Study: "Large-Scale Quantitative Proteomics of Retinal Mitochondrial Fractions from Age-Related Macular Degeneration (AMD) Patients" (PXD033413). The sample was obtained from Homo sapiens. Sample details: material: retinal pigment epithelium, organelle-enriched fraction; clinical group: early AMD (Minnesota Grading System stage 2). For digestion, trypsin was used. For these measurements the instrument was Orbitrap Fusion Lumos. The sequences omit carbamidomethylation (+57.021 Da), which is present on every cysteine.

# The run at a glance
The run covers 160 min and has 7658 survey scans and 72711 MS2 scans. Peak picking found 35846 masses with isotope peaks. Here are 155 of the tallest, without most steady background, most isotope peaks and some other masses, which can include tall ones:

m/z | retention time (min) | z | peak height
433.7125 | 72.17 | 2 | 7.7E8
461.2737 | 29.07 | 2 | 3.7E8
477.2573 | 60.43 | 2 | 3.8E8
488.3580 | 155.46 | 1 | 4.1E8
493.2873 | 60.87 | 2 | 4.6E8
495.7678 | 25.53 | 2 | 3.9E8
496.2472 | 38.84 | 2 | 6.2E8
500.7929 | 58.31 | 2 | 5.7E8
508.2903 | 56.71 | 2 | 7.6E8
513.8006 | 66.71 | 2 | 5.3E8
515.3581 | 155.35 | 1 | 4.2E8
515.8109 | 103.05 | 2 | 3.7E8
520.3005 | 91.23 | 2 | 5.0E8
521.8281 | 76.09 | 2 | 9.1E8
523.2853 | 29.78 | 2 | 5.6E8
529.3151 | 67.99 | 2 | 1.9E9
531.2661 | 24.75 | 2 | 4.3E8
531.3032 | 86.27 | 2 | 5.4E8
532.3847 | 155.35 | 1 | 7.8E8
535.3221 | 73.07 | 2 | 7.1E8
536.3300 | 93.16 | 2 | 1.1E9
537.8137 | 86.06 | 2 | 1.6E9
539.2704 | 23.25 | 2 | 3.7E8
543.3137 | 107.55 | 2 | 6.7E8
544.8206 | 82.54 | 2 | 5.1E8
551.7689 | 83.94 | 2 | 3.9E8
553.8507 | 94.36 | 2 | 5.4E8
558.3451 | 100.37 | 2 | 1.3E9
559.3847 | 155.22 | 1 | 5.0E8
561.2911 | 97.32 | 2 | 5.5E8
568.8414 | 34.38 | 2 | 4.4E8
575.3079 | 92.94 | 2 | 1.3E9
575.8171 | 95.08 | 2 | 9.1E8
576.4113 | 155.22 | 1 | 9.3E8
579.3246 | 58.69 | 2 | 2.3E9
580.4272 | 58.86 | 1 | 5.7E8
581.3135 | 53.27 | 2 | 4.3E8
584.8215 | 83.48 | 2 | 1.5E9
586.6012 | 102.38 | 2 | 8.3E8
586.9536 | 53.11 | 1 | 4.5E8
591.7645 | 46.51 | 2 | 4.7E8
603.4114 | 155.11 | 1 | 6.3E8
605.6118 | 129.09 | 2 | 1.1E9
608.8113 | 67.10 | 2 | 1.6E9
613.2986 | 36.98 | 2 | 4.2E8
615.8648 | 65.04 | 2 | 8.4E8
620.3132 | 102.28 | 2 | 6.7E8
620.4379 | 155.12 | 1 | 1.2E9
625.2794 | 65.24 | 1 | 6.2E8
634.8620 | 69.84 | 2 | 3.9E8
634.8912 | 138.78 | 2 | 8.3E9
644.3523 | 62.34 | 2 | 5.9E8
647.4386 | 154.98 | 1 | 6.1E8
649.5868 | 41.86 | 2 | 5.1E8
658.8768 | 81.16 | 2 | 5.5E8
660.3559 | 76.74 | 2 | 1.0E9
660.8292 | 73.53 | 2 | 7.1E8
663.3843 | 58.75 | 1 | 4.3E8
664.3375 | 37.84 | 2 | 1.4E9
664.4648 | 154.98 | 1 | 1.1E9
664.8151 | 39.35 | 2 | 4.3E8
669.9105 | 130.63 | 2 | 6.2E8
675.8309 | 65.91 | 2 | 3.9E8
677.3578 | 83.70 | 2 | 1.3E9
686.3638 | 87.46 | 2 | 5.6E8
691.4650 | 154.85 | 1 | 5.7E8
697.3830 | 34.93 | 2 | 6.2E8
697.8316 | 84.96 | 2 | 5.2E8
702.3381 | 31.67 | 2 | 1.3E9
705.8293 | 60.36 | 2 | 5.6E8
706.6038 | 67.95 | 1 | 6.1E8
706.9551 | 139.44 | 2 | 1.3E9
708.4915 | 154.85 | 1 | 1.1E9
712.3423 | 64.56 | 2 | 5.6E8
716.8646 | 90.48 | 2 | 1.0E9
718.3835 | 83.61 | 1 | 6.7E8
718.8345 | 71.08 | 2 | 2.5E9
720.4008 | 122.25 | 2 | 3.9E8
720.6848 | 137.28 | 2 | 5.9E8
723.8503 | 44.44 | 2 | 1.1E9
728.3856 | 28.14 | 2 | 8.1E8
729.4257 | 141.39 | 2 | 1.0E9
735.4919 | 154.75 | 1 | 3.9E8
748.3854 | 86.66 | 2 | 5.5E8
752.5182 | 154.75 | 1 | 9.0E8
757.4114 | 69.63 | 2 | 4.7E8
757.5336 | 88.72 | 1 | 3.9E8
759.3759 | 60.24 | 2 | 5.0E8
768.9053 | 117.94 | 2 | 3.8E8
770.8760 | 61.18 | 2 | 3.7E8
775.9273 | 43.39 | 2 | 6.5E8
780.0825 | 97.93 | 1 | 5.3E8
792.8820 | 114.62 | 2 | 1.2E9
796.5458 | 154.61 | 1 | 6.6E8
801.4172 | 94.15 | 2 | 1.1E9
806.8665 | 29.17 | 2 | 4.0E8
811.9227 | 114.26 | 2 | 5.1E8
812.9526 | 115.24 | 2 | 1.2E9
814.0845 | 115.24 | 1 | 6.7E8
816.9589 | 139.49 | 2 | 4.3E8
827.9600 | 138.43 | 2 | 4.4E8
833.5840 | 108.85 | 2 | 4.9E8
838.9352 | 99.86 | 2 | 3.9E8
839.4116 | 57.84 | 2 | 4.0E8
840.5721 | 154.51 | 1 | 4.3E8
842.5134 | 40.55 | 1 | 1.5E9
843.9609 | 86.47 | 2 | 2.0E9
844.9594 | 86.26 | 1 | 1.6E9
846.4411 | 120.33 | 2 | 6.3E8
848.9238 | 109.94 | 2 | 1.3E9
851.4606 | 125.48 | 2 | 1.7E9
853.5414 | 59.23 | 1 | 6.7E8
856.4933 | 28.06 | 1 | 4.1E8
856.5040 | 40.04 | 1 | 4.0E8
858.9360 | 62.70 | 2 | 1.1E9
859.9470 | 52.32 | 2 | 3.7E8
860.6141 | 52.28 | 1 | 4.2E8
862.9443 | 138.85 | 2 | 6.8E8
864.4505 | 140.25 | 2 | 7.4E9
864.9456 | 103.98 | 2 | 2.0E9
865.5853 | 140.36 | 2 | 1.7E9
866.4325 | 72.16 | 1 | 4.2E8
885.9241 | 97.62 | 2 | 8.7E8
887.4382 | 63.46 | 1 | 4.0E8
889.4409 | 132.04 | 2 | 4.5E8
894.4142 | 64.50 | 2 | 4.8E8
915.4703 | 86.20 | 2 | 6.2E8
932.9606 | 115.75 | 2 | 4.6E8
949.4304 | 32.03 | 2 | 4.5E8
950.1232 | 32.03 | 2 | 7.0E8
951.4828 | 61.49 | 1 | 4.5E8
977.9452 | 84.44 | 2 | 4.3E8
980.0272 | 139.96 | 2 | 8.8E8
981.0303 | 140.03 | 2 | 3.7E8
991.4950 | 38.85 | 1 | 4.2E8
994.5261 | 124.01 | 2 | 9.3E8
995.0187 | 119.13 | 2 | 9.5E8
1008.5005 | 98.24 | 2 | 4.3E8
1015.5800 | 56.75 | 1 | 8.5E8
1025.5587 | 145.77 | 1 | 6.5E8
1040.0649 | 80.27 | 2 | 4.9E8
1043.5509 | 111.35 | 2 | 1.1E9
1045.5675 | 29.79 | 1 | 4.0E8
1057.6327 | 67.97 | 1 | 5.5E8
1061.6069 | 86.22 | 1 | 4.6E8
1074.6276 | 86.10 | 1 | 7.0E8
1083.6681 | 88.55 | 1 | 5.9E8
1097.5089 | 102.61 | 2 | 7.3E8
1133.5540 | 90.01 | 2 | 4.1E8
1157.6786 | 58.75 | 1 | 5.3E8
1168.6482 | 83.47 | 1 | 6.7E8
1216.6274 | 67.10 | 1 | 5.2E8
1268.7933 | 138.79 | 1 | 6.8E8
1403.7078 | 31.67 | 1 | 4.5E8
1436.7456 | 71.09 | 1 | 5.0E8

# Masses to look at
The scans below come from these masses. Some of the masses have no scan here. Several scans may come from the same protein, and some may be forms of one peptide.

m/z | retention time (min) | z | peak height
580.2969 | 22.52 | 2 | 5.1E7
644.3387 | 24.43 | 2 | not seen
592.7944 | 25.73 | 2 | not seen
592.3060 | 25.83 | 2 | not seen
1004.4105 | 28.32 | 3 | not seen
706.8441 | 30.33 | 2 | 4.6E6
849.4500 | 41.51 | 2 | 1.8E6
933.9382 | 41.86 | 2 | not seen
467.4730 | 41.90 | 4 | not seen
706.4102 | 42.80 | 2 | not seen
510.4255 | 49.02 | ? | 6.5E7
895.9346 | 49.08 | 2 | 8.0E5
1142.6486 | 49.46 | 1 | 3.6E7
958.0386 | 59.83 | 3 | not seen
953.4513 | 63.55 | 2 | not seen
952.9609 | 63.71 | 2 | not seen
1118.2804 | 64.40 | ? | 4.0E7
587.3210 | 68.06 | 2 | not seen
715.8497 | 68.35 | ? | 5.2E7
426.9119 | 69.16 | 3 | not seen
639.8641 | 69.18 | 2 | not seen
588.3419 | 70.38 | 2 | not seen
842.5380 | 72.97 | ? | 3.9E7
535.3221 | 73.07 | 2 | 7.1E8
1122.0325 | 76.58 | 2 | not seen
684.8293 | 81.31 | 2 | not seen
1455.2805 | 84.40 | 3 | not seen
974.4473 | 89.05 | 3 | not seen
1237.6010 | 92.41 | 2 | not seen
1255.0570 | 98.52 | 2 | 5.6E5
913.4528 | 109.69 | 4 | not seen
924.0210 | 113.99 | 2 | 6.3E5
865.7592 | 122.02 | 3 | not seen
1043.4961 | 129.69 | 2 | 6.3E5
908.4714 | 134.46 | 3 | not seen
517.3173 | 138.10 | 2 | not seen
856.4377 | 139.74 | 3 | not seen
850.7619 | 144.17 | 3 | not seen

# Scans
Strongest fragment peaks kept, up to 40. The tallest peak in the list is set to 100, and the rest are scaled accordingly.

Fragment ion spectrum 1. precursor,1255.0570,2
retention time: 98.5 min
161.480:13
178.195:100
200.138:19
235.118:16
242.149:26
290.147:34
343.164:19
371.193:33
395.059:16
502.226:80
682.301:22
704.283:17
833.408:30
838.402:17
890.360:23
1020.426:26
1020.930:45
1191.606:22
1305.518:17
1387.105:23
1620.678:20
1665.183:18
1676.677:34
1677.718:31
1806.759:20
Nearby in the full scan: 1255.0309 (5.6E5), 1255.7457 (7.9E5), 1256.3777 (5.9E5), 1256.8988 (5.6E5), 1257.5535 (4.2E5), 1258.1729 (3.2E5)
Peptide call: LQEVPHEGPMCDLLWSDPDDR
Match probability: 0.90
Alternatives: none
From: Serine/threonine-protein phosphatase 2A catalytic subunit alpha isoform (PPP2CA, P67775) (or a close relative)
Marked peaks:
235.118,int. PH
242.149,b2
290.147,y2
371.193,b3
502.226,y4
704.283,y6
833.408,b7
890.360,y7
1020.426,y17(2+)
1020.930,y17(2+) M+1
1676.677,y14

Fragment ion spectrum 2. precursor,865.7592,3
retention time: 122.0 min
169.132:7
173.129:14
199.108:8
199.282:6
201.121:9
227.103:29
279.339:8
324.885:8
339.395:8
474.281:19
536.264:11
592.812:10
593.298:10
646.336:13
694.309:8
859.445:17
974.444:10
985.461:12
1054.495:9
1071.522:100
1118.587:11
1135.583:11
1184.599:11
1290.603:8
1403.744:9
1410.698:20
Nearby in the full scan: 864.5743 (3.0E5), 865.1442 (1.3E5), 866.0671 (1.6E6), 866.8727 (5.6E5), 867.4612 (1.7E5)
Peptide call: TVPVSAAGSANETPEIPDNVGDWLR
Match probability: 0.90
Alternatives: none
From: Mitochondrial import receptor subunit TOM6 homolog (TOMM6, Q96B49)
Marked peaks:
173.129,a2
199.108,int. TP
201.121,b2
227.103,int. PE
474.281,y3
536.264,y9(2+)
592.812,y10(2+)
646.336,y5
859.445,y7
985.461,y18(2+)
1054.495,y9-NH3
1071.522,y9
1184.599,y10
1410.698,y12

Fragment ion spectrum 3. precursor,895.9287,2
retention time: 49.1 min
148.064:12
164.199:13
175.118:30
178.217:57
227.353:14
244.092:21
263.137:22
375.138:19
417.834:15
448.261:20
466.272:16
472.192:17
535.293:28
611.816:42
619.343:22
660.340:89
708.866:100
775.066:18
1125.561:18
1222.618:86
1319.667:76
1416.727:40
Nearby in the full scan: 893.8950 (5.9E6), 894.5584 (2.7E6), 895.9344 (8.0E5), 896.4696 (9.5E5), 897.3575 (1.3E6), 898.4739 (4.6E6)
Peptide call: QDMPPPGGYGPIDYKR
Match probability: 0.90
Alternatives: none
From: NADH dehydrogenase [ubiquinone] 1 alpha subcomplex subunit 13 (NDUFA13, Q9P0J0)
Marked peaks:
175.118,y1
244.092,b2
375.138,b3
466.272,y3
472.192,b4
611.816,y11(2+)
660.340,y12(2+)
708.866,y13(2+)
1125.561,y10
1222.618,y11
1319.667,y12
1416.727,y13

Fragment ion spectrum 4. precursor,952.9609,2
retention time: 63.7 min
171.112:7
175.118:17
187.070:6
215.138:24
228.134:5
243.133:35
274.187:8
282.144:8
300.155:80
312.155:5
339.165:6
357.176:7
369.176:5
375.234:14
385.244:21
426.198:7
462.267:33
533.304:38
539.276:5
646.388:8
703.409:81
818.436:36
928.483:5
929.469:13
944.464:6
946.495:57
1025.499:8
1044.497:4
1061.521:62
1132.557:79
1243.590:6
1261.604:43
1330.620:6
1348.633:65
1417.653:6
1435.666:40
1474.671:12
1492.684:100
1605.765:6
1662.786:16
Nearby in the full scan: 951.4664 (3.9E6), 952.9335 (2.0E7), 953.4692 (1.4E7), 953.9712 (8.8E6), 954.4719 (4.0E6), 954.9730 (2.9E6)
Peptide call: LEGLGSSEADQDGLASTVR
Match probability: 0.99
Alternatives: none
From: Cytoskeleton-associated protein 4 (CKAP4, Q07065)
Marked peaks:
171.112,int. GL
175.118,y1
187.070,int. EG
215.138,a2
228.134,int. GLG
243.133,b2
274.187,y2
282.144,b3-H2O
300.155,b3
357.176,int. EGLG
375.234,y3
462.267,y4
533.304,y5
539.276,b6-H2O
646.388,y6
703.409,y7
818.436,y8
928.483,y9-H2O
929.469,y9-NH3
946.495,y9
1044.497,y10-NH3
1061.521,y10
1132.557,y11
1243.590,y12-H2O
1261.604,y12
1330.620,y13-H2O
1348.633,y13
1417.653,y14-H2O
1435.666,y14
1474.671,y15-H2O
1492.684,y15
1605.765,y16
1662.786,y17

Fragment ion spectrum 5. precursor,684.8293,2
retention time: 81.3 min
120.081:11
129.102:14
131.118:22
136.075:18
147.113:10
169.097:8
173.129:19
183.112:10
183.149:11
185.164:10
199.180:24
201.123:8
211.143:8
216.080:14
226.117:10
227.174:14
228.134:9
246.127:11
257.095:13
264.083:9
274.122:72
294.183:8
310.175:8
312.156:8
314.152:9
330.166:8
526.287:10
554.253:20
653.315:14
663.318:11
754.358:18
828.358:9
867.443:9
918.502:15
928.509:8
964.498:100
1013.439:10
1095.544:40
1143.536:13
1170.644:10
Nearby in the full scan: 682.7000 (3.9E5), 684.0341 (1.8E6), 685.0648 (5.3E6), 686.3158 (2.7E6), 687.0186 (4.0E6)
Peptide call: ICMPLTVDEYK
Match probability: 0.99
Alternatives: none
From: Cytoplasmic phosphatidylinositol transfer protein 1 (PITPNC1, Q9UKF7)
Marked peaks:
129.102,y1-H2O
136.075,imm Y
147.113,y1
173.129,int. TV-CO
183.112,int. TV-H2O
183.149,int. PL-CO
201.123,int. TV
211.143,int. PL
246.127,a2
274.122,b2
310.175,y2
526.287,int. PLTVD
554.253,y4
653.315,y5
754.358,y6
867.443,y7
964.498,y8
1095.544,y9

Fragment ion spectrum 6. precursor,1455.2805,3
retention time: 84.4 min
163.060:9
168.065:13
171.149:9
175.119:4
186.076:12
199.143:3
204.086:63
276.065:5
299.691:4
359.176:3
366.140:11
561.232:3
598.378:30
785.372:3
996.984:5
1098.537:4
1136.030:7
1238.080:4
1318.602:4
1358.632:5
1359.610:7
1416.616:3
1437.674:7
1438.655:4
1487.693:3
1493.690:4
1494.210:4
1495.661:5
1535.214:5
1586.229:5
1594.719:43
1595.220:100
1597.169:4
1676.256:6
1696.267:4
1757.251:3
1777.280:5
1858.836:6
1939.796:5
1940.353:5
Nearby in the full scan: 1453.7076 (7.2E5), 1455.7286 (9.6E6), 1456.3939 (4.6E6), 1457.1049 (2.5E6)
Peptide call: VVCDSLEDYDTLGTLCN(HexNAc2Hex6)STEDGPIRR
Match probability: 0.90
Alternatives: none
From: 5,6-dihydroxyindole-2-carboxylic acid oxidase (TYRP1, P17643)
Marked peaks:
168.065,HexNAc-2H2O
171.149,a2
175.119,y1
186.076,HexNAc-H2O
199.143,b2
204.086,HexNAc
276.065,int. CD
299.691,y5(2+)
359.176,b3
366.140,HexHexNAc
561.232,b5
598.378,y5
1594.719,Y1(2+)
1595.220,Y1(2+) M+1
1696.267,Y2(2+)
1777.280,Y3(2+)

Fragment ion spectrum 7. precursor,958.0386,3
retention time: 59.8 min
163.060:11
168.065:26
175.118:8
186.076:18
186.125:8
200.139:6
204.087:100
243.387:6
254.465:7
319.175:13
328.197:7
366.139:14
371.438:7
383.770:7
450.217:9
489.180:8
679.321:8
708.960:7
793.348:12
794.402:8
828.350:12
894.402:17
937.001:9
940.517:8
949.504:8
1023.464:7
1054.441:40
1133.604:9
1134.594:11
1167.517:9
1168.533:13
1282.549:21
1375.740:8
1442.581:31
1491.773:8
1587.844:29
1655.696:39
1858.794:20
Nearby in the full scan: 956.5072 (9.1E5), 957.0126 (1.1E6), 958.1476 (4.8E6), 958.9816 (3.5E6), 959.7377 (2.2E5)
Peptide call: N(HexNAc2Hex5)VCDICTDDLMGSR
Match probability: 0.90
Alternatives: none
From: 5,6-dihydroxyindole-2-carboxylic acid oxidase (TYRP1, P17643)
Marked peaks:
168.065,HexNAc-2H2O
175.118,y1
186.076,HexNAc-H2O
186.125,a2
204.087,HexNAc
319.175,y3
366.139,HexHexNAc
450.217,y4
489.180,b4
793.348,y7
828.350,Y0(2+)
894.402,y8
1054.441,y9
1167.517,y10
1282.549,y11
1442.581,y12
1655.696,Y0
1858.794,Y1

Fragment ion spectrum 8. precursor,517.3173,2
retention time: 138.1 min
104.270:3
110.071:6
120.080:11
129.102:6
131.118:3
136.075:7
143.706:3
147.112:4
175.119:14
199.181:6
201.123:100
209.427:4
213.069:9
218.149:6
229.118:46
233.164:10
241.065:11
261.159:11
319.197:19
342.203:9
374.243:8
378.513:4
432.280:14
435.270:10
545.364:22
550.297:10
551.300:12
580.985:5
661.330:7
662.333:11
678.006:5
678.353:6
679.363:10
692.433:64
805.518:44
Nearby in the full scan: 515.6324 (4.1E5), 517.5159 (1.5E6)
Peptide call: DLLFILTAK
Match probability: 0.99
Alternatives: none
From: DNA damage-binding protein 1 (DDB1, Q16531)
Marked peaks:
120.080,imm F
129.102,y1-H2O
147.112,y1
201.123,a2
218.149,y2
229.118,b2
233.164,int. LF-CO
261.159,int. LF
319.197,y3
342.203,b3
374.243,int. LLF
432.280,y4
545.364,y5
692.433,y6
805.518,y7

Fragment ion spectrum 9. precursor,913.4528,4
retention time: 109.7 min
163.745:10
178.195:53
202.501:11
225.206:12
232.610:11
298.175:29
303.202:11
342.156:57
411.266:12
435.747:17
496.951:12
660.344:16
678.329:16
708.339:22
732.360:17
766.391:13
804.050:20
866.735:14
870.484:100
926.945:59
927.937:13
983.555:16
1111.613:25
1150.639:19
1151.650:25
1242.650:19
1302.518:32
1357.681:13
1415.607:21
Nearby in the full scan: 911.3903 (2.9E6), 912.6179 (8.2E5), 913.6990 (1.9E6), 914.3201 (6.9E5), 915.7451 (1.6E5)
Peptide call: FGHPEVVNWLLHHGGGDPTAATDMGALPIHYAAAK
Match probability: 0.90
Alternatives: none
From: Espin (ESPN, B1AK53)
Marked peaks:
342.156,b3
435.747,y8(2+)
660.344,y6
766.391,b7
870.484,y8
926.945,b17(2+)
983.555,y9
1111.613,y11
1242.650,y12
1357.681,y13

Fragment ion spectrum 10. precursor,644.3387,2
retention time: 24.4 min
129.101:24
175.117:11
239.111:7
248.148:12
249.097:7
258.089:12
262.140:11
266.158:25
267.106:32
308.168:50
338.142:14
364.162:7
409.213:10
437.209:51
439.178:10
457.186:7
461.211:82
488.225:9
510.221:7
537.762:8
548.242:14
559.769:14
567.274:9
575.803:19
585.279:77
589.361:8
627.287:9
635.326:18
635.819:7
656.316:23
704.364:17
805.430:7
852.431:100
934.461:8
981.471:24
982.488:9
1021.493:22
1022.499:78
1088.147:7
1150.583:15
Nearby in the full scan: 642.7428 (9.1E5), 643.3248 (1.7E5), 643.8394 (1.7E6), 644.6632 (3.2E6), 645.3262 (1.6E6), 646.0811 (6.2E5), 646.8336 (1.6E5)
Peptide call: KPQELKEMER
Match probability: 0.60
Alternatives: HKSETDTSLIR with an M+1 precursor (confidence 0.15)
From: Isoform 2 of UDP-N-acetylglucosamine transporter (SLC35A3, Q9Y2D2-2), if the peptide is right
Marked peaks under the best match:
175.117,y1
635.326,precursor-H2O(2+)
635.819,precursor-NH3(2+)
805.430,y6
934.461,y7

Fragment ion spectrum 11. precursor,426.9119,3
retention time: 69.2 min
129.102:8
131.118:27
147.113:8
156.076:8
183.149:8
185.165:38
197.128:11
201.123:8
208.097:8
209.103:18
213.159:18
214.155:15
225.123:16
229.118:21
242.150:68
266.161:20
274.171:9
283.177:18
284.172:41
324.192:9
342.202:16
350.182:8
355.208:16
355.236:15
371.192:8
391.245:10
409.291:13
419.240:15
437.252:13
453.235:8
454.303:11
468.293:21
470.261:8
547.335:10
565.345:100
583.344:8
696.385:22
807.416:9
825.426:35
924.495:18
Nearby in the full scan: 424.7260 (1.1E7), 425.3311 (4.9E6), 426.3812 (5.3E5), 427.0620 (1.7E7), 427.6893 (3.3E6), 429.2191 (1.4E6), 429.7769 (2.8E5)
Peptide call: LQIVEMPLAHK
Match probability: 0.99
Alternatives: none
From: Serpin H1 (SERPINH1, P50454)
Marked peaks:
129.102,y1-H2O
147.113,y1
185.165,int. IV-CO
201.123,int. VE-CO
209.103,int. AH
213.159,int. IV
214.155,a2
225.123,b2-NH3
229.118,int. VE
242.150,b2
266.161,y2-H2O
283.177,y5(2+)
284.172,y2
324.192,int. IVE-H2O
342.202,int. IVE
355.208,y3
355.236,b3
419.240,int. PLAH
454.303,b4
468.293,y4
470.261,int. QIVE
565.345,y5
583.344,b5
696.385,y6
807.416,y7-H2O
825.426,y7
924.495,y8

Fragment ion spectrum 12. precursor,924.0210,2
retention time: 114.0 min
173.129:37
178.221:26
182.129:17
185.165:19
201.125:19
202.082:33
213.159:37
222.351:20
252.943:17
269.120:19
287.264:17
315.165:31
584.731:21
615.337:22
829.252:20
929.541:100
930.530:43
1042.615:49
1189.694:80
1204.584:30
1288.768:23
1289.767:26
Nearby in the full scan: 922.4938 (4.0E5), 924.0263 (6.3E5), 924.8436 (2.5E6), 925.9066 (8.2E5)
Peptide call: SIN(deam)SRVFIGNLNTAIVK
Match probability: 0.50
Alternatives: none
From: RNA-binding protein Raly (RALY, Q9UKM9) (or a close relative), if the peptide is right
Marked peaks:
173.129,a2
185.165,int. IV-CO
201.125,b2
213.159,int. IV
929.541,y9
1042.615,y10
1189.694,y11
1288.768,y12
1289.767,y12 M+1

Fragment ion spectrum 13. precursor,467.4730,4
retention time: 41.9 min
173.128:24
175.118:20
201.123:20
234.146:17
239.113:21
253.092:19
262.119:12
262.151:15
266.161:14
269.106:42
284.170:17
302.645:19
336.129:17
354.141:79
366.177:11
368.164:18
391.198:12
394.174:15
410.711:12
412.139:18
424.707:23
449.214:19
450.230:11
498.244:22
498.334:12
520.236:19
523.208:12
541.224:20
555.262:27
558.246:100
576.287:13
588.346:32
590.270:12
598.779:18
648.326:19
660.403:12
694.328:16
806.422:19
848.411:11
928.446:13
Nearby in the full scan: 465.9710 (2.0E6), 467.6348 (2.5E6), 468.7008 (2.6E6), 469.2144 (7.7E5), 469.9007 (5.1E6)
Peptide call: MHESLHLFNSICNHK
Match probability: 0.99
Alternatives: none
From: Guanine nucleotide-binding protein G(t) subunit alpha-2 (GNAT2, P19087) (or a close relative)
Marked peaks:
266.161,y2-H2O
269.106,b2
284.170,y2
336.129,int. HES-H2O
354.141,int. HES
368.164,b6(2+)
412.139,int. CNH
424.707,b7(2+)
498.244,b8(2+)
541.224,y4-NH3
555.262,b9(2+)
558.246,y4
590.270,b10-NH3(2+)
598.779,b10(2+)
848.411,b7

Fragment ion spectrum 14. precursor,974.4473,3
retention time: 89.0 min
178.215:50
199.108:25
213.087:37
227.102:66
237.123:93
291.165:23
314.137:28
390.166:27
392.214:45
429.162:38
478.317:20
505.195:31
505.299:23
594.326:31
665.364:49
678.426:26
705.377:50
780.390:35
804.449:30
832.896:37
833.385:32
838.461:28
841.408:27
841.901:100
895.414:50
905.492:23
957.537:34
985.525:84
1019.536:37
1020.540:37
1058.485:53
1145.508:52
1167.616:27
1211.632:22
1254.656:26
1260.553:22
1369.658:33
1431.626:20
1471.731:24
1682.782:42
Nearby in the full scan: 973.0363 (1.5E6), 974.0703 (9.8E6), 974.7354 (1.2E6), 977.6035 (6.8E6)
Peptide call: KVHLSICFPEYDGNNSYDDAGNYIK with an M+2 precursor
Match probability: 0.90
Alternatives: none
From: Guanine nucleotide-binding protein G(t) subunit alpha-2 (GNAT2, P19087)
Marked peaks:
390.166,int. PEY
478.317,b4
505.195,int. PEYD
594.326,y5
665.364,y6
678.426,b6
780.390,y7
838.461,b7
895.414,y8
957.537,a8
985.525,b8
1058.485,y9
1145.508,y10
1211.632,b10
1471.731,b12-H2O

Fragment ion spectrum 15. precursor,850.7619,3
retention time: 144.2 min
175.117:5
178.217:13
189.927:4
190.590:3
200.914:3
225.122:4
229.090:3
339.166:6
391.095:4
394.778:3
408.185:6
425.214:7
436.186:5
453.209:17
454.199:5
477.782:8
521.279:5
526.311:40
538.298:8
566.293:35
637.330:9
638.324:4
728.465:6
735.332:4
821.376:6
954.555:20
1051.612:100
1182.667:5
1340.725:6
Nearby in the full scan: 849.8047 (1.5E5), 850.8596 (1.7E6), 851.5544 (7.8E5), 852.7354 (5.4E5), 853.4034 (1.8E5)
Peptide call: (pyro)-QLNNLADSIEEGTMPPELVEVIR
Match probability: 0.99
Alternatives: none
From: Guanine nucleotide-binding protein G(t) subunit alpha-2 (GNAT2, P19087)
Marked peaks:
175.117,y1
225.122,b2
339.166,b3
425.214,a4
436.186,b4-NH3
453.209,b4
477.782,y8(2+)
526.311,y9(2+)
538.298,a5
566.293,b5
637.330,b6
728.465,y6
735.332,b7-NH3
821.376,b8-H2O
954.555,y8
1051.612,y9
1340.725,y12

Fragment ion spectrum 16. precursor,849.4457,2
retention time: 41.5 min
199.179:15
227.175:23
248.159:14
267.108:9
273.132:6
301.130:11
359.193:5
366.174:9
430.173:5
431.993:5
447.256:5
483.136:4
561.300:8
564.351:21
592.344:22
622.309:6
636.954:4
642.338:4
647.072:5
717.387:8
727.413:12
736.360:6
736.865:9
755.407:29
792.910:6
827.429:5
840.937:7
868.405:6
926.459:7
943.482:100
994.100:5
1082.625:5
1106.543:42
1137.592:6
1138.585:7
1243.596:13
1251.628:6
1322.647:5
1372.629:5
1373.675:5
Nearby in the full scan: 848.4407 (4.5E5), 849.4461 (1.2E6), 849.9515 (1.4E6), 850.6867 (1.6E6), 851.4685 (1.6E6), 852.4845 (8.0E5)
Peptide call: LLVEHYPEGVNAQTK
Match probability: 0.99
Alternatives: none
From: Espin (ESPN, B1AK53)
Marked peaks:
199.179,a2
227.175,b2
248.159,y2
267.108,int. EH
273.132,int. HY-CO
301.130,int. HY
359.193,y7(2+)
366.174,int. VEH
430.173,int. EHY
447.256,y4
561.300,y5
564.351,a5
592.344,b5
622.309,y11(2+)
717.387,y7
727.413,a6
736.360,y13(2+)
736.865,y13(2+) M+1
755.407,b6
792.910,y14(2+)
840.937,precursor-NH3(2+)
926.459,y9-NH3
943.482,y9
1106.543,y10
1137.592,b10
1243.596,y11
1251.628,b11

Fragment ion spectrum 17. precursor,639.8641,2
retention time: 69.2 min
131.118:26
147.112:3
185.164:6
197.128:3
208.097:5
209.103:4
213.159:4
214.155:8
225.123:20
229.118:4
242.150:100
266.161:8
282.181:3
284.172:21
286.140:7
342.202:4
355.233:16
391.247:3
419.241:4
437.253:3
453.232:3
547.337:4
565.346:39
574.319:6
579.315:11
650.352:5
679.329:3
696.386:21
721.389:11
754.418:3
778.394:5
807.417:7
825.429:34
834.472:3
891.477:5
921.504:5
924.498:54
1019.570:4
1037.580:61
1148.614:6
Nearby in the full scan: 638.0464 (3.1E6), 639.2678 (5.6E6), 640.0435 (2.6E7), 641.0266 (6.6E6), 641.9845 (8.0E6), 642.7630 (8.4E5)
Same neutral mass as scan 11, at another charge and at about the same time. Shared peaks include that scan's b2, b3, y1, y2, y5, y6, y7 and y8.
Peptide call: LQIVEMPLAHK
Match probability: 0.99
Alternatives: none
From: Serpin H1 (SERPINH1, P50454)
Marked peaks:
147.112,y1
185.164,int. IV-CO
209.103,int. AH
213.159,int. IV
214.155,a2
225.123,b2-NH3
229.118,int. VE
242.150,b2
266.161,y2-H2O
282.181,int. PLA
284.172,y2
342.202,int. IVE
355.233,b3
419.241,int. PLAH
565.346,y5
574.319,y10-H2O(2+)
696.386,y6
807.417,y7-H2O
825.429,y7
924.498,y8
1019.570,y9-H2O
1037.580,y9
1148.614,y10-NH3

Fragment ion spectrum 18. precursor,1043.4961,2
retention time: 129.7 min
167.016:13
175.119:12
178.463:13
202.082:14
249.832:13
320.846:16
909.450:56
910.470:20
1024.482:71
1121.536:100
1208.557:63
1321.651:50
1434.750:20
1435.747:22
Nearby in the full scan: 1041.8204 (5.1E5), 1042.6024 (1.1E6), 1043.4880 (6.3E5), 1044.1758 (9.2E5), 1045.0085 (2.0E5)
Peptide call: SNFDSTLISPN(deam)SVFSQWR
Match probability: 0.90
Alternatives: none
From: 5,6-dihydroxyindole-2-carboxylic acid oxidase (TYRP1, P17643)
Marked peaks:
175.119,y1
202.082,b2
909.450,y7
1024.482,y8
1121.536,y9
1208.557,y10
1321.651,y11
1434.750,y12
1435.747,y12 M+1

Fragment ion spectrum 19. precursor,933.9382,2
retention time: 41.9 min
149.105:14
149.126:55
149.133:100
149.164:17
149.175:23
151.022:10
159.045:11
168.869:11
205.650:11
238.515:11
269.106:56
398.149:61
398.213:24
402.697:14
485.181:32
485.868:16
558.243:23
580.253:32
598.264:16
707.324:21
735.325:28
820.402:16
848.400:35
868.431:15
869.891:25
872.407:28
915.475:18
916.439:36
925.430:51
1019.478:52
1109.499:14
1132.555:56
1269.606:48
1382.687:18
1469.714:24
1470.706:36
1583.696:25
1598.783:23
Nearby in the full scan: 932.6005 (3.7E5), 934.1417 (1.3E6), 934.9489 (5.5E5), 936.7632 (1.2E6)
The same neutral mass as scan 13, in a different charge state and at about the same time. The peaks in common include that scan's b2, b7 and y4.
Peptide call: MHESLHLFNSICNHK
Match probability: 0.99
Alternatives: none
From: Guanine nucleotide-binding protein G(t) subunit alpha-2 (GNAT2, P19087) (or a close relative)
Marked peaks:
269.106,b2
398.149,b3
398.213,y3
485.181,b4
558.243,y4
580.253,b5-H2O
598.264,b5
707.324,a6
735.325,b6
848.400,b7
868.431,y14(2+)
872.407,y7
925.430,precursor-NH3(2+)
1019.478,y8
1109.499,b9
1132.555,y9
1269.606,y10
1382.687,y11
1469.714,y12
1470.706,y12 M+1
1583.696,b13
1598.783,y13

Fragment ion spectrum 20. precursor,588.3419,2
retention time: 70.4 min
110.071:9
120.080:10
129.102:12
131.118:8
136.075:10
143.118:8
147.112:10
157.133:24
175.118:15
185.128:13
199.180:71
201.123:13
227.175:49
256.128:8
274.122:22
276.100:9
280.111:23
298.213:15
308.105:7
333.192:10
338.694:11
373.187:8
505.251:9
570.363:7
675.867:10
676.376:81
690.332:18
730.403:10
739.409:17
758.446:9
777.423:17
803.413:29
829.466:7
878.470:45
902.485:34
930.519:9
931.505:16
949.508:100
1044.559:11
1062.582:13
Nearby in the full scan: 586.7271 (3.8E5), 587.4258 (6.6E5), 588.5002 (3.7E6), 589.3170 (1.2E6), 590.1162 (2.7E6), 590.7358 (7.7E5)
Peptide call: ILATTPSAVFR
Match probability: 0.99
Alternatives: none
From: Aladin (AAAS, Q9NRG9)
Marked peaks:
120.080,imm F
157.133,int. LA-CO
175.118,y1
185.128,int. LA
199.180,a2
227.175,b2
256.128,int. PSA
298.213,b3
338.694,y6(2+)
676.376,y6
777.423,y7
878.470,y8
931.505,y9-H2O
949.508,y9
1062.582,y10

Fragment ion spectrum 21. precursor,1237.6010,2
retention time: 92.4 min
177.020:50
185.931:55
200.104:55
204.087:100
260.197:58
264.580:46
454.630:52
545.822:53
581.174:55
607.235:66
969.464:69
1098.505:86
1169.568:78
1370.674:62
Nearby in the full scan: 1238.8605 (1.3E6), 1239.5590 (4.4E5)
Peptide call: AQYEDIANRSRAEAESMYQIK with an M+1 precursor
Match probability: 0.85
Alternatives: none
From: Keratin, type II cytoskeletal 8 (KRT8, P05787) (or a close relative)
Marked peaks:
200.104,b2
260.197,y2
607.235,b5
969.464,y8
1098.505,y9
1169.568,y10

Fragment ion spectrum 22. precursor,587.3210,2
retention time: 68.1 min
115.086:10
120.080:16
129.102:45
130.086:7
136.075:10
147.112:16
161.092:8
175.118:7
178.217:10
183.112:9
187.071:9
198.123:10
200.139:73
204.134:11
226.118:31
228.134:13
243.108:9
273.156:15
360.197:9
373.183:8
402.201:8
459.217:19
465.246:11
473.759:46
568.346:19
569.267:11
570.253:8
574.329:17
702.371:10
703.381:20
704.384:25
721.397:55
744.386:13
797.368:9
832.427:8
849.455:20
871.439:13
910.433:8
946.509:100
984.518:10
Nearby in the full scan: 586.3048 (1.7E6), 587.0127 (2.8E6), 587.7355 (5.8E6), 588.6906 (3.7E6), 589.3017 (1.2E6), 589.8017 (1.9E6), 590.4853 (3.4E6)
Peptide call: NIPQFTLANR
Match probability: 0.99
Alternatives: none
From: AFG1-like ATPase (AFG1L, Q8WV93)
Marked peaks:
120.080,imm F
175.118,y1
198.123,int. PQ-CO
200.139,a2
226.118,int. PQ
228.134,b2
360.197,y3
373.183,int. PQF
465.246,y8-NH3(2+)
473.759,y8(2+)
574.329,y5
703.381,y6-H2O
721.397,y6
832.427,y7-NH3
849.455,y7
946.509,y8

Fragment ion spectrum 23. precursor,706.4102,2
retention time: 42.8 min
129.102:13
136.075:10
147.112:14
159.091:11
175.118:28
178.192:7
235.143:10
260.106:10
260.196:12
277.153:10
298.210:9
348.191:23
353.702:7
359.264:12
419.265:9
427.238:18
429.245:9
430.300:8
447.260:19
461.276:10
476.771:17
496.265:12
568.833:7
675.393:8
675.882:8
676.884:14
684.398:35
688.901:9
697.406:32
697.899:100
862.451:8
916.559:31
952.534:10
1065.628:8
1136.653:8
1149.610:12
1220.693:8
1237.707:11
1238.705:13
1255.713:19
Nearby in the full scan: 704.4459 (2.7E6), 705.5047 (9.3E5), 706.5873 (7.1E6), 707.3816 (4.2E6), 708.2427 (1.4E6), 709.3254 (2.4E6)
Peptide call: RTTHPLFVIATR
Match probability: 0.99
Alternatives: none
From: 5,6-dihydroxyindole-2-carboxylic acid oxidase (TYRP1, P17643)
Marked peaks:
175.118,y1
353.702,b6(2+)
427.238,b7(2+)
476.771,b8(2+)
496.265,b4
568.833,b10(2+)
697.406,precursor-H2O(2+)
697.899,precursor-NH3(2+)
916.559,y8
952.534,b8
1065.628,b9
1136.653,b10
1220.693,b11-NH3
1237.707,b11
1238.705,y11-NH3
1255.713,y11

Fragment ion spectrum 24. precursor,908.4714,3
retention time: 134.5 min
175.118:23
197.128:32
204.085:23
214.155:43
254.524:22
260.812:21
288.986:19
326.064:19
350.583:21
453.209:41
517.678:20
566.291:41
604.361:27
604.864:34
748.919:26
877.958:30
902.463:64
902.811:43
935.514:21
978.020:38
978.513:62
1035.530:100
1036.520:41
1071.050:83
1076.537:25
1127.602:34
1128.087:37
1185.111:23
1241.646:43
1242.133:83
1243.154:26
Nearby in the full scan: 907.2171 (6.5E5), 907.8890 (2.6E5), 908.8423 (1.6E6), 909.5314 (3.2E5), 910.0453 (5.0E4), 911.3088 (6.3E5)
Peptide call: QLNNLADSIEEGTMPPELVEVIRR
Match probability: 0.90
Alternatives: none
From: Guanine nucleotide-binding protein G(t) subunit alpha-2 (GNAT2, P19087)
Marked peaks:
175.118,y1
214.155,a2
453.209,b4-NH3
566.291,b5-NH3
604.361,y10(2+)
604.864,y10(2+) M+1
748.919,y13(2+)
877.958,y15(2+)
902.463,precursor-H2O(3+)
902.811,precursor-NH3(3+)
978.020,y17(2+)
978.513,y17(2+) M+1
1035.530,y18(2+)
1071.050,y19(2+)
1127.602,y20(2+)
1241.646,y22(2+)

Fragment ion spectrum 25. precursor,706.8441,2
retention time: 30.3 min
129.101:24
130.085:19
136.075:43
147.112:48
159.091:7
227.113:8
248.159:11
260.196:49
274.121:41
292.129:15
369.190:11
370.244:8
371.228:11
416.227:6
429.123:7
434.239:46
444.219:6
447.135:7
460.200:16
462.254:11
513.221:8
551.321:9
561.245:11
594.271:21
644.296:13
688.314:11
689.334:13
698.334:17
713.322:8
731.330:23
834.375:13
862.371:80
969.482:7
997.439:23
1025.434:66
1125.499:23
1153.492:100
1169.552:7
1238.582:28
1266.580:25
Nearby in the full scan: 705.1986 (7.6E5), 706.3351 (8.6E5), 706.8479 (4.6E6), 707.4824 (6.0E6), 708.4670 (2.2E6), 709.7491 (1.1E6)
Peptide call: SRAEAESMYQIK
Match probability: 0.99
Alternatives: none
From: Keratin, type II cytoskeletal 8 (KRT8, P05787) (or a close relative)
Marked peaks:
129.101,y1-H2O
130.085,y1-NH3
136.075,imm Y
147.112,y1
227.113,b2-NH3
260.196,y2
292.129,int. YQ
370.244,y3-H2O
371.228,y3-NH3
416.227,a4
444.219,b4
513.221,b9(2+)
551.321,y4
644.296,b6
698.334,precursor-NH3(2+)
713.322,b7-H2O
731.330,b7
834.375,a8
862.371,b8
997.439,a9
1025.434,b9
1125.499,a10
1153.492,b10
1169.552,y10
1238.582,a11
1266.580,b11

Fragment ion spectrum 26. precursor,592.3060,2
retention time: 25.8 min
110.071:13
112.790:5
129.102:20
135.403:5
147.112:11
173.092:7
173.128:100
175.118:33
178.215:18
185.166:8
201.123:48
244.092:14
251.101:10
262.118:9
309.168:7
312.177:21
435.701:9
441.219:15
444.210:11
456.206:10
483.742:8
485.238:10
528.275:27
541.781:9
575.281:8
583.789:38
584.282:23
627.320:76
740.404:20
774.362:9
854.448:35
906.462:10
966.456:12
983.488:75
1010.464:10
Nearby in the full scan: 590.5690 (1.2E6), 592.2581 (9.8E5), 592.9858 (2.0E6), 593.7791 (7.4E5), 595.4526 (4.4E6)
Peptide call: TVENLSVEHR
Match probability: 0.99
Alternatives: none
From: Espin (ESPN, B1AK53)
Marked peaks:
110.071,imm H
173.128,a2
175.118,y1
201.123,b2
244.092,int. EN
312.177,y2
441.219,y3
444.210,b4
541.781,y9(2+)
583.789,precursor-NH3(2+)
627.320,y5
740.404,y6
854.448,y7
966.456,y8-NH3
983.488,y8

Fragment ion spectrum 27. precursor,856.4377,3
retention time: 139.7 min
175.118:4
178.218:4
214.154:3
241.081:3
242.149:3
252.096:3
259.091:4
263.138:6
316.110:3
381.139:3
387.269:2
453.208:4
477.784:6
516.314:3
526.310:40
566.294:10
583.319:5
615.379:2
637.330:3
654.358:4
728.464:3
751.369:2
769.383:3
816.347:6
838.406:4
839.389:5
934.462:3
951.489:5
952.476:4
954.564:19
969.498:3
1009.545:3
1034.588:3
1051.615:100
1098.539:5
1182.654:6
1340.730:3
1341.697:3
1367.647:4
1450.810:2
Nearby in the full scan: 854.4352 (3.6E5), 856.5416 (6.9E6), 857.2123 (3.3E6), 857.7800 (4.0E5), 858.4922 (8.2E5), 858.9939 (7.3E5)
Against scan 15, the neutral mass is about 17.03 Da heavier. The peaks in common include that scan's y1, y6, y8, y8(2+), y9, y9(2+) and y12. Shifted by that mass: scan 15's b2 to 242.149, b5 to 583.319, b6 to 654.358.
Peptide call: QLNNLADSIEEGTMPPELVEVIR
Match probability: 0.99
Alternatives: none
From: Guanine nucleotide-binding protein G(t) subunit alpha-2 (GNAT2, P19087)
Marked peaks:
175.118,y1
214.154,a2
241.081,int. EE-H2O
242.149,b2
259.091,int. EE
387.269,y3
453.208,b4-NH3
477.784,y8(2+)
516.314,y4
526.310,y9(2+)
566.294,b5-NH3
583.319,b5
615.379,y5
637.330,b6-NH3
654.358,b6
728.464,y6
751.369,b7-H2O
769.383,b7
838.406,b8-H2O
839.389,b8-NH3
951.489,b9-H2O
952.476,b9-NH3
954.564,y8
969.498,b9
1034.588,y9-NH3
1051.615,y9
1098.539,b10
1182.654,y10
1340.730,y12
1367.647,b13-H2O

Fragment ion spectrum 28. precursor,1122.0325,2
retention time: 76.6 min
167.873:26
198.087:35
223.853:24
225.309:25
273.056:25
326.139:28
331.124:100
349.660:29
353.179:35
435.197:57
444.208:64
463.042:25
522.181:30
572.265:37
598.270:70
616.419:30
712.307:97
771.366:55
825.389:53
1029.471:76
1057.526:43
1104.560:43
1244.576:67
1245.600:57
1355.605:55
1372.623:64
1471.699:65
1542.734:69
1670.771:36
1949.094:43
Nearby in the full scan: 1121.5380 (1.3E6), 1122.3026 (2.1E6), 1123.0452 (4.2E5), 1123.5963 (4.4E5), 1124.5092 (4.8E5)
Peptide call: SDQLQQAVQSQGFINYCQK with an M+1 precursor
Match probability: 0.90
Alternatives: none
From: Protein transport protein Sec31A (SEC31A, O94979)
Marked peaks:
331.124,b3
435.197,y3
444.208,b4
572.265,b5
598.270,y4
712.307,y5
771.366,b7
825.389,y6
1029.471,y8
1244.576,y10
1355.605,y11-NH3
1372.623,y11
1471.699,y12
1542.734,y13
1670.771,y14

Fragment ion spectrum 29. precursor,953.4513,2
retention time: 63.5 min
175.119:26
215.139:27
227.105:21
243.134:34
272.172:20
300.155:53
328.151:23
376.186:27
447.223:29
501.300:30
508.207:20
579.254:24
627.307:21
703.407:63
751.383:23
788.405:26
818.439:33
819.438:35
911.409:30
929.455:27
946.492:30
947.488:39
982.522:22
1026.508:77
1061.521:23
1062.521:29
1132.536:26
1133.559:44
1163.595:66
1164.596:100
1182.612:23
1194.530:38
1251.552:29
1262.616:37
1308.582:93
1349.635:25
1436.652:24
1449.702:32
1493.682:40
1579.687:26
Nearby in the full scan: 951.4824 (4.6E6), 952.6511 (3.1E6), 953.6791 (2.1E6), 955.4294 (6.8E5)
Against scan 4, this peptide measures about 0.98 Da heavier. Shared peaks include that scan's b2, b3, y1, y7 and y8. Shifted by that mass: that scan's y9 to 947.488, y10 to 1062.521, y11 to 1133.559, y13 to 1349.635, y14 to 1436.652.
Peptide call: LEGLGSSEADQ(deam)DGLASTVR
Match probability: 0.95
Alternatives: none
From: Cytoskeleton-associated protein 4 (CKAP4, Q07065)
Marked peaks:
175.119,y1
215.139,a2
243.134,b2
300.155,b3
703.407,y7
818.439,y8
929.455,y9-H2O
947.488,y9
1062.521,y10
1133.559,y11
1349.635,y13
1436.652,y14
1493.682,y15

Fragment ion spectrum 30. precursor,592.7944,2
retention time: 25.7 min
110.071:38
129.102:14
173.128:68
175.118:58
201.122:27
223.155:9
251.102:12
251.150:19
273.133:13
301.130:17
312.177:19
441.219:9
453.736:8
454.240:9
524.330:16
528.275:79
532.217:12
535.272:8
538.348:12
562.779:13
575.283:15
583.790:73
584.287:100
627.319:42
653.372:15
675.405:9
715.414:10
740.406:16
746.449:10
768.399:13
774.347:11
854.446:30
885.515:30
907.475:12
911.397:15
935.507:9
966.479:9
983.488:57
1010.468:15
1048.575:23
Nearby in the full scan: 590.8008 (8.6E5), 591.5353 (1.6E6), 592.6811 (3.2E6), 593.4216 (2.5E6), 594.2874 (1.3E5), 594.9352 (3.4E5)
Peptide call: EMRDELHVR
Match probability: 0.99
Alternatives: none
From: E3 UFM1-protein ligase 1 (UFL1, O94874)
Marked peaks:
110.071,imm H
175.118,y1
223.155,int. LH-CO
251.150,int. LH
454.240,y7-NH3(2+)
524.330,y4
528.275,y8(2+)
532.217,b4
583.790,precursor-H2O(2+)
584.287,precursor-NH3(2+)
653.372,y5
768.399,y6
774.347,b6
907.475,y7-NH3
911.397,b7
1010.468,b8
Probably mixed in: TVENLSVEHR (2+), giving b2 201.122, y2 312.177, y3 441.219, y5 627.319, y6 740.406, y7 854.446, y8 983.488

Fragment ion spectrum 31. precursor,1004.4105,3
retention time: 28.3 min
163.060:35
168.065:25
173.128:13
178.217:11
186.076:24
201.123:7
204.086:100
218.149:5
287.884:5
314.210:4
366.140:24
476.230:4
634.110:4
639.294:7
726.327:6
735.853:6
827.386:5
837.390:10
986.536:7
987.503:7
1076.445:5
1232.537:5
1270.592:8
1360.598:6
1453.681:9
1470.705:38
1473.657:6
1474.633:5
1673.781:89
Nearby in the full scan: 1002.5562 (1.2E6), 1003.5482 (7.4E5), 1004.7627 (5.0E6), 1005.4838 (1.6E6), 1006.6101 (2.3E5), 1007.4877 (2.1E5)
Peptide call: TVLEN(HexNAc2Hex7)STSYEEAK
Match probability: 0.90
Alternatives: none
From: Acid ceramidase (ASAH1, Q13510)
Marked peaks:
168.065,HexNAc-2H2O
173.128,a2
186.076,HexNAc-H2O
201.123,b2
204.086,HexNAc
218.149,y2
314.210,b3
366.140,HexHexNAc
476.230,y4
639.294,y5
726.327,y6
735.853,Y0(2+)
827.386,y7
837.390,Y1(2+)
1270.592,y11
1470.705,Y0
1673.781,Y1

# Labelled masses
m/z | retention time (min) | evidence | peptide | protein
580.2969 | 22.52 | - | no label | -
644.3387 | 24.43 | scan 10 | KPQELKEMER (uncertain) | SLC35A3, if the peptide is right
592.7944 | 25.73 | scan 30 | EMRDELHVR | UFL1
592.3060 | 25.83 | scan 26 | TVENLSVEHR | ESPN
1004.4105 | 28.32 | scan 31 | TVLEN(HexNAc2Hex7)STSYEEAK | ASAH1
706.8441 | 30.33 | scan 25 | SRAEAESMYQIK | KRT8 (or a close relative)
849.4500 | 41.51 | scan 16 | LLVEHYPEGVNAQTK | ESPN
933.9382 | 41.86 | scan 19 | MHESLHLFNSICNHK | GNAT2 (or a close relative)
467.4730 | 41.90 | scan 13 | MHESLHLFNSICNHK | GNAT2 (or a close relative)
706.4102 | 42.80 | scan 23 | RTTHPLFVIATR | TYRP1
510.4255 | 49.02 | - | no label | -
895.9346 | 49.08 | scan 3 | QDMPPPGGYGPIDYKR | NDUFA13
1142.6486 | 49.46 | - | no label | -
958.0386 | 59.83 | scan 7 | N(HexNAc2Hex5)VCDICTDDLMGSR | TYRP1
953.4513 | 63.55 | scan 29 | LEGLGSSEADQ(deam)DGLASTVR | CKAP4
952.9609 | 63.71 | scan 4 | LEGLGSSEADQDGLASTVR | CKAP4
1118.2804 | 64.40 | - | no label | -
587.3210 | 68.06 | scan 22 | NIPQFTLANR | AFG1L
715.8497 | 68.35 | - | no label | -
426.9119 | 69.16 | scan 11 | LQIVEMPLAHK | SERPINH1
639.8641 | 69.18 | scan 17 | LQIVEMPLAHK | SERPINH1
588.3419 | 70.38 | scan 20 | ILATTPSAVFR | AAAS
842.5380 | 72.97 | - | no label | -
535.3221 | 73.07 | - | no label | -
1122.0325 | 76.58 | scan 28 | SDQLQQAVQSQGFINYCQK with an M+1 precursor | SEC31A
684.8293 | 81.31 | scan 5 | ICMPLTVDEYK | PITPNC1
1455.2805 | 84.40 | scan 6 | VVCDSLEDYDTLGTLCN(HexNAc2Hex6)STEDGPIRR | TYRP1
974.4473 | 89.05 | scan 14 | KVHLSICFPEYDGNNSYDDAGNYIK with an M+2 precursor | GNAT2
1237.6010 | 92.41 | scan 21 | AQYEDIANRSRAEAESMYQIK with an M+1 precursor | KRT8 (or a close relative)
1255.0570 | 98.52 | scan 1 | LQEVPHEGPMCDLLWSDPDDR | PPP2CA (or a close relative)
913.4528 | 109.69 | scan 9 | FGHPEVVNWLLHHGGGDPTAATDMGALPIHYAAAK | ESPN
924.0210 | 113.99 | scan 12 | SIN(deam)SRVFIGNLNTAIVK (only a guess) | RALY (or a close relative), if the peptide is right
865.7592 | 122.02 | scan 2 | TVPVSAAGSANETPEIPDNVGDWLR | TOMM6
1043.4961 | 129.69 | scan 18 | SNFDSTLISPN(deam)SVFSQWR | TYRP1
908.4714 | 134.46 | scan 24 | QLNNLADSIEEGTMPPELVEVIRR | GNAT2
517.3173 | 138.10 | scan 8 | DLLFILTAK | DDB1
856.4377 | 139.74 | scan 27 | QLNNLADSIEEGTMPPELVEVIR | GNAT2
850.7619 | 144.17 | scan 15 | (pyro)-QLNNLADSIEEGTMPPELVEVIR | GNAT2

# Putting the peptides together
- Scans 6, 7, 18 and 23: 4 peptides of 5,6-dihydroxyindole-2-carboxylic acid oxidase (TYRP1, P17643). These scans cover residues 153-164 and 256-313 of its 537 residues.
- Scans 9, 16 and 26: 3 peptides of Espin (ESPN, B1AK53). These scans cover residues 114-148, 156-170 and 326-335 of its 854 residues.
- Scans 13, 14, 15, 19, 24 and 27: 4 peptides of Guanine nucleotide-binding protein G(t) subunit alpha-2 (GNAT2, P19087). These scans cover residues 106-129, 243-257 and 280-304 of its 354 residues. 1 of the peptides could also come from a close relative.
- Scans 21 and 25: 2 peptides of Keratin, type II cytoskeletal 8 (KRT8, P05787). These scans cover residues 265-285 of its 483 residues.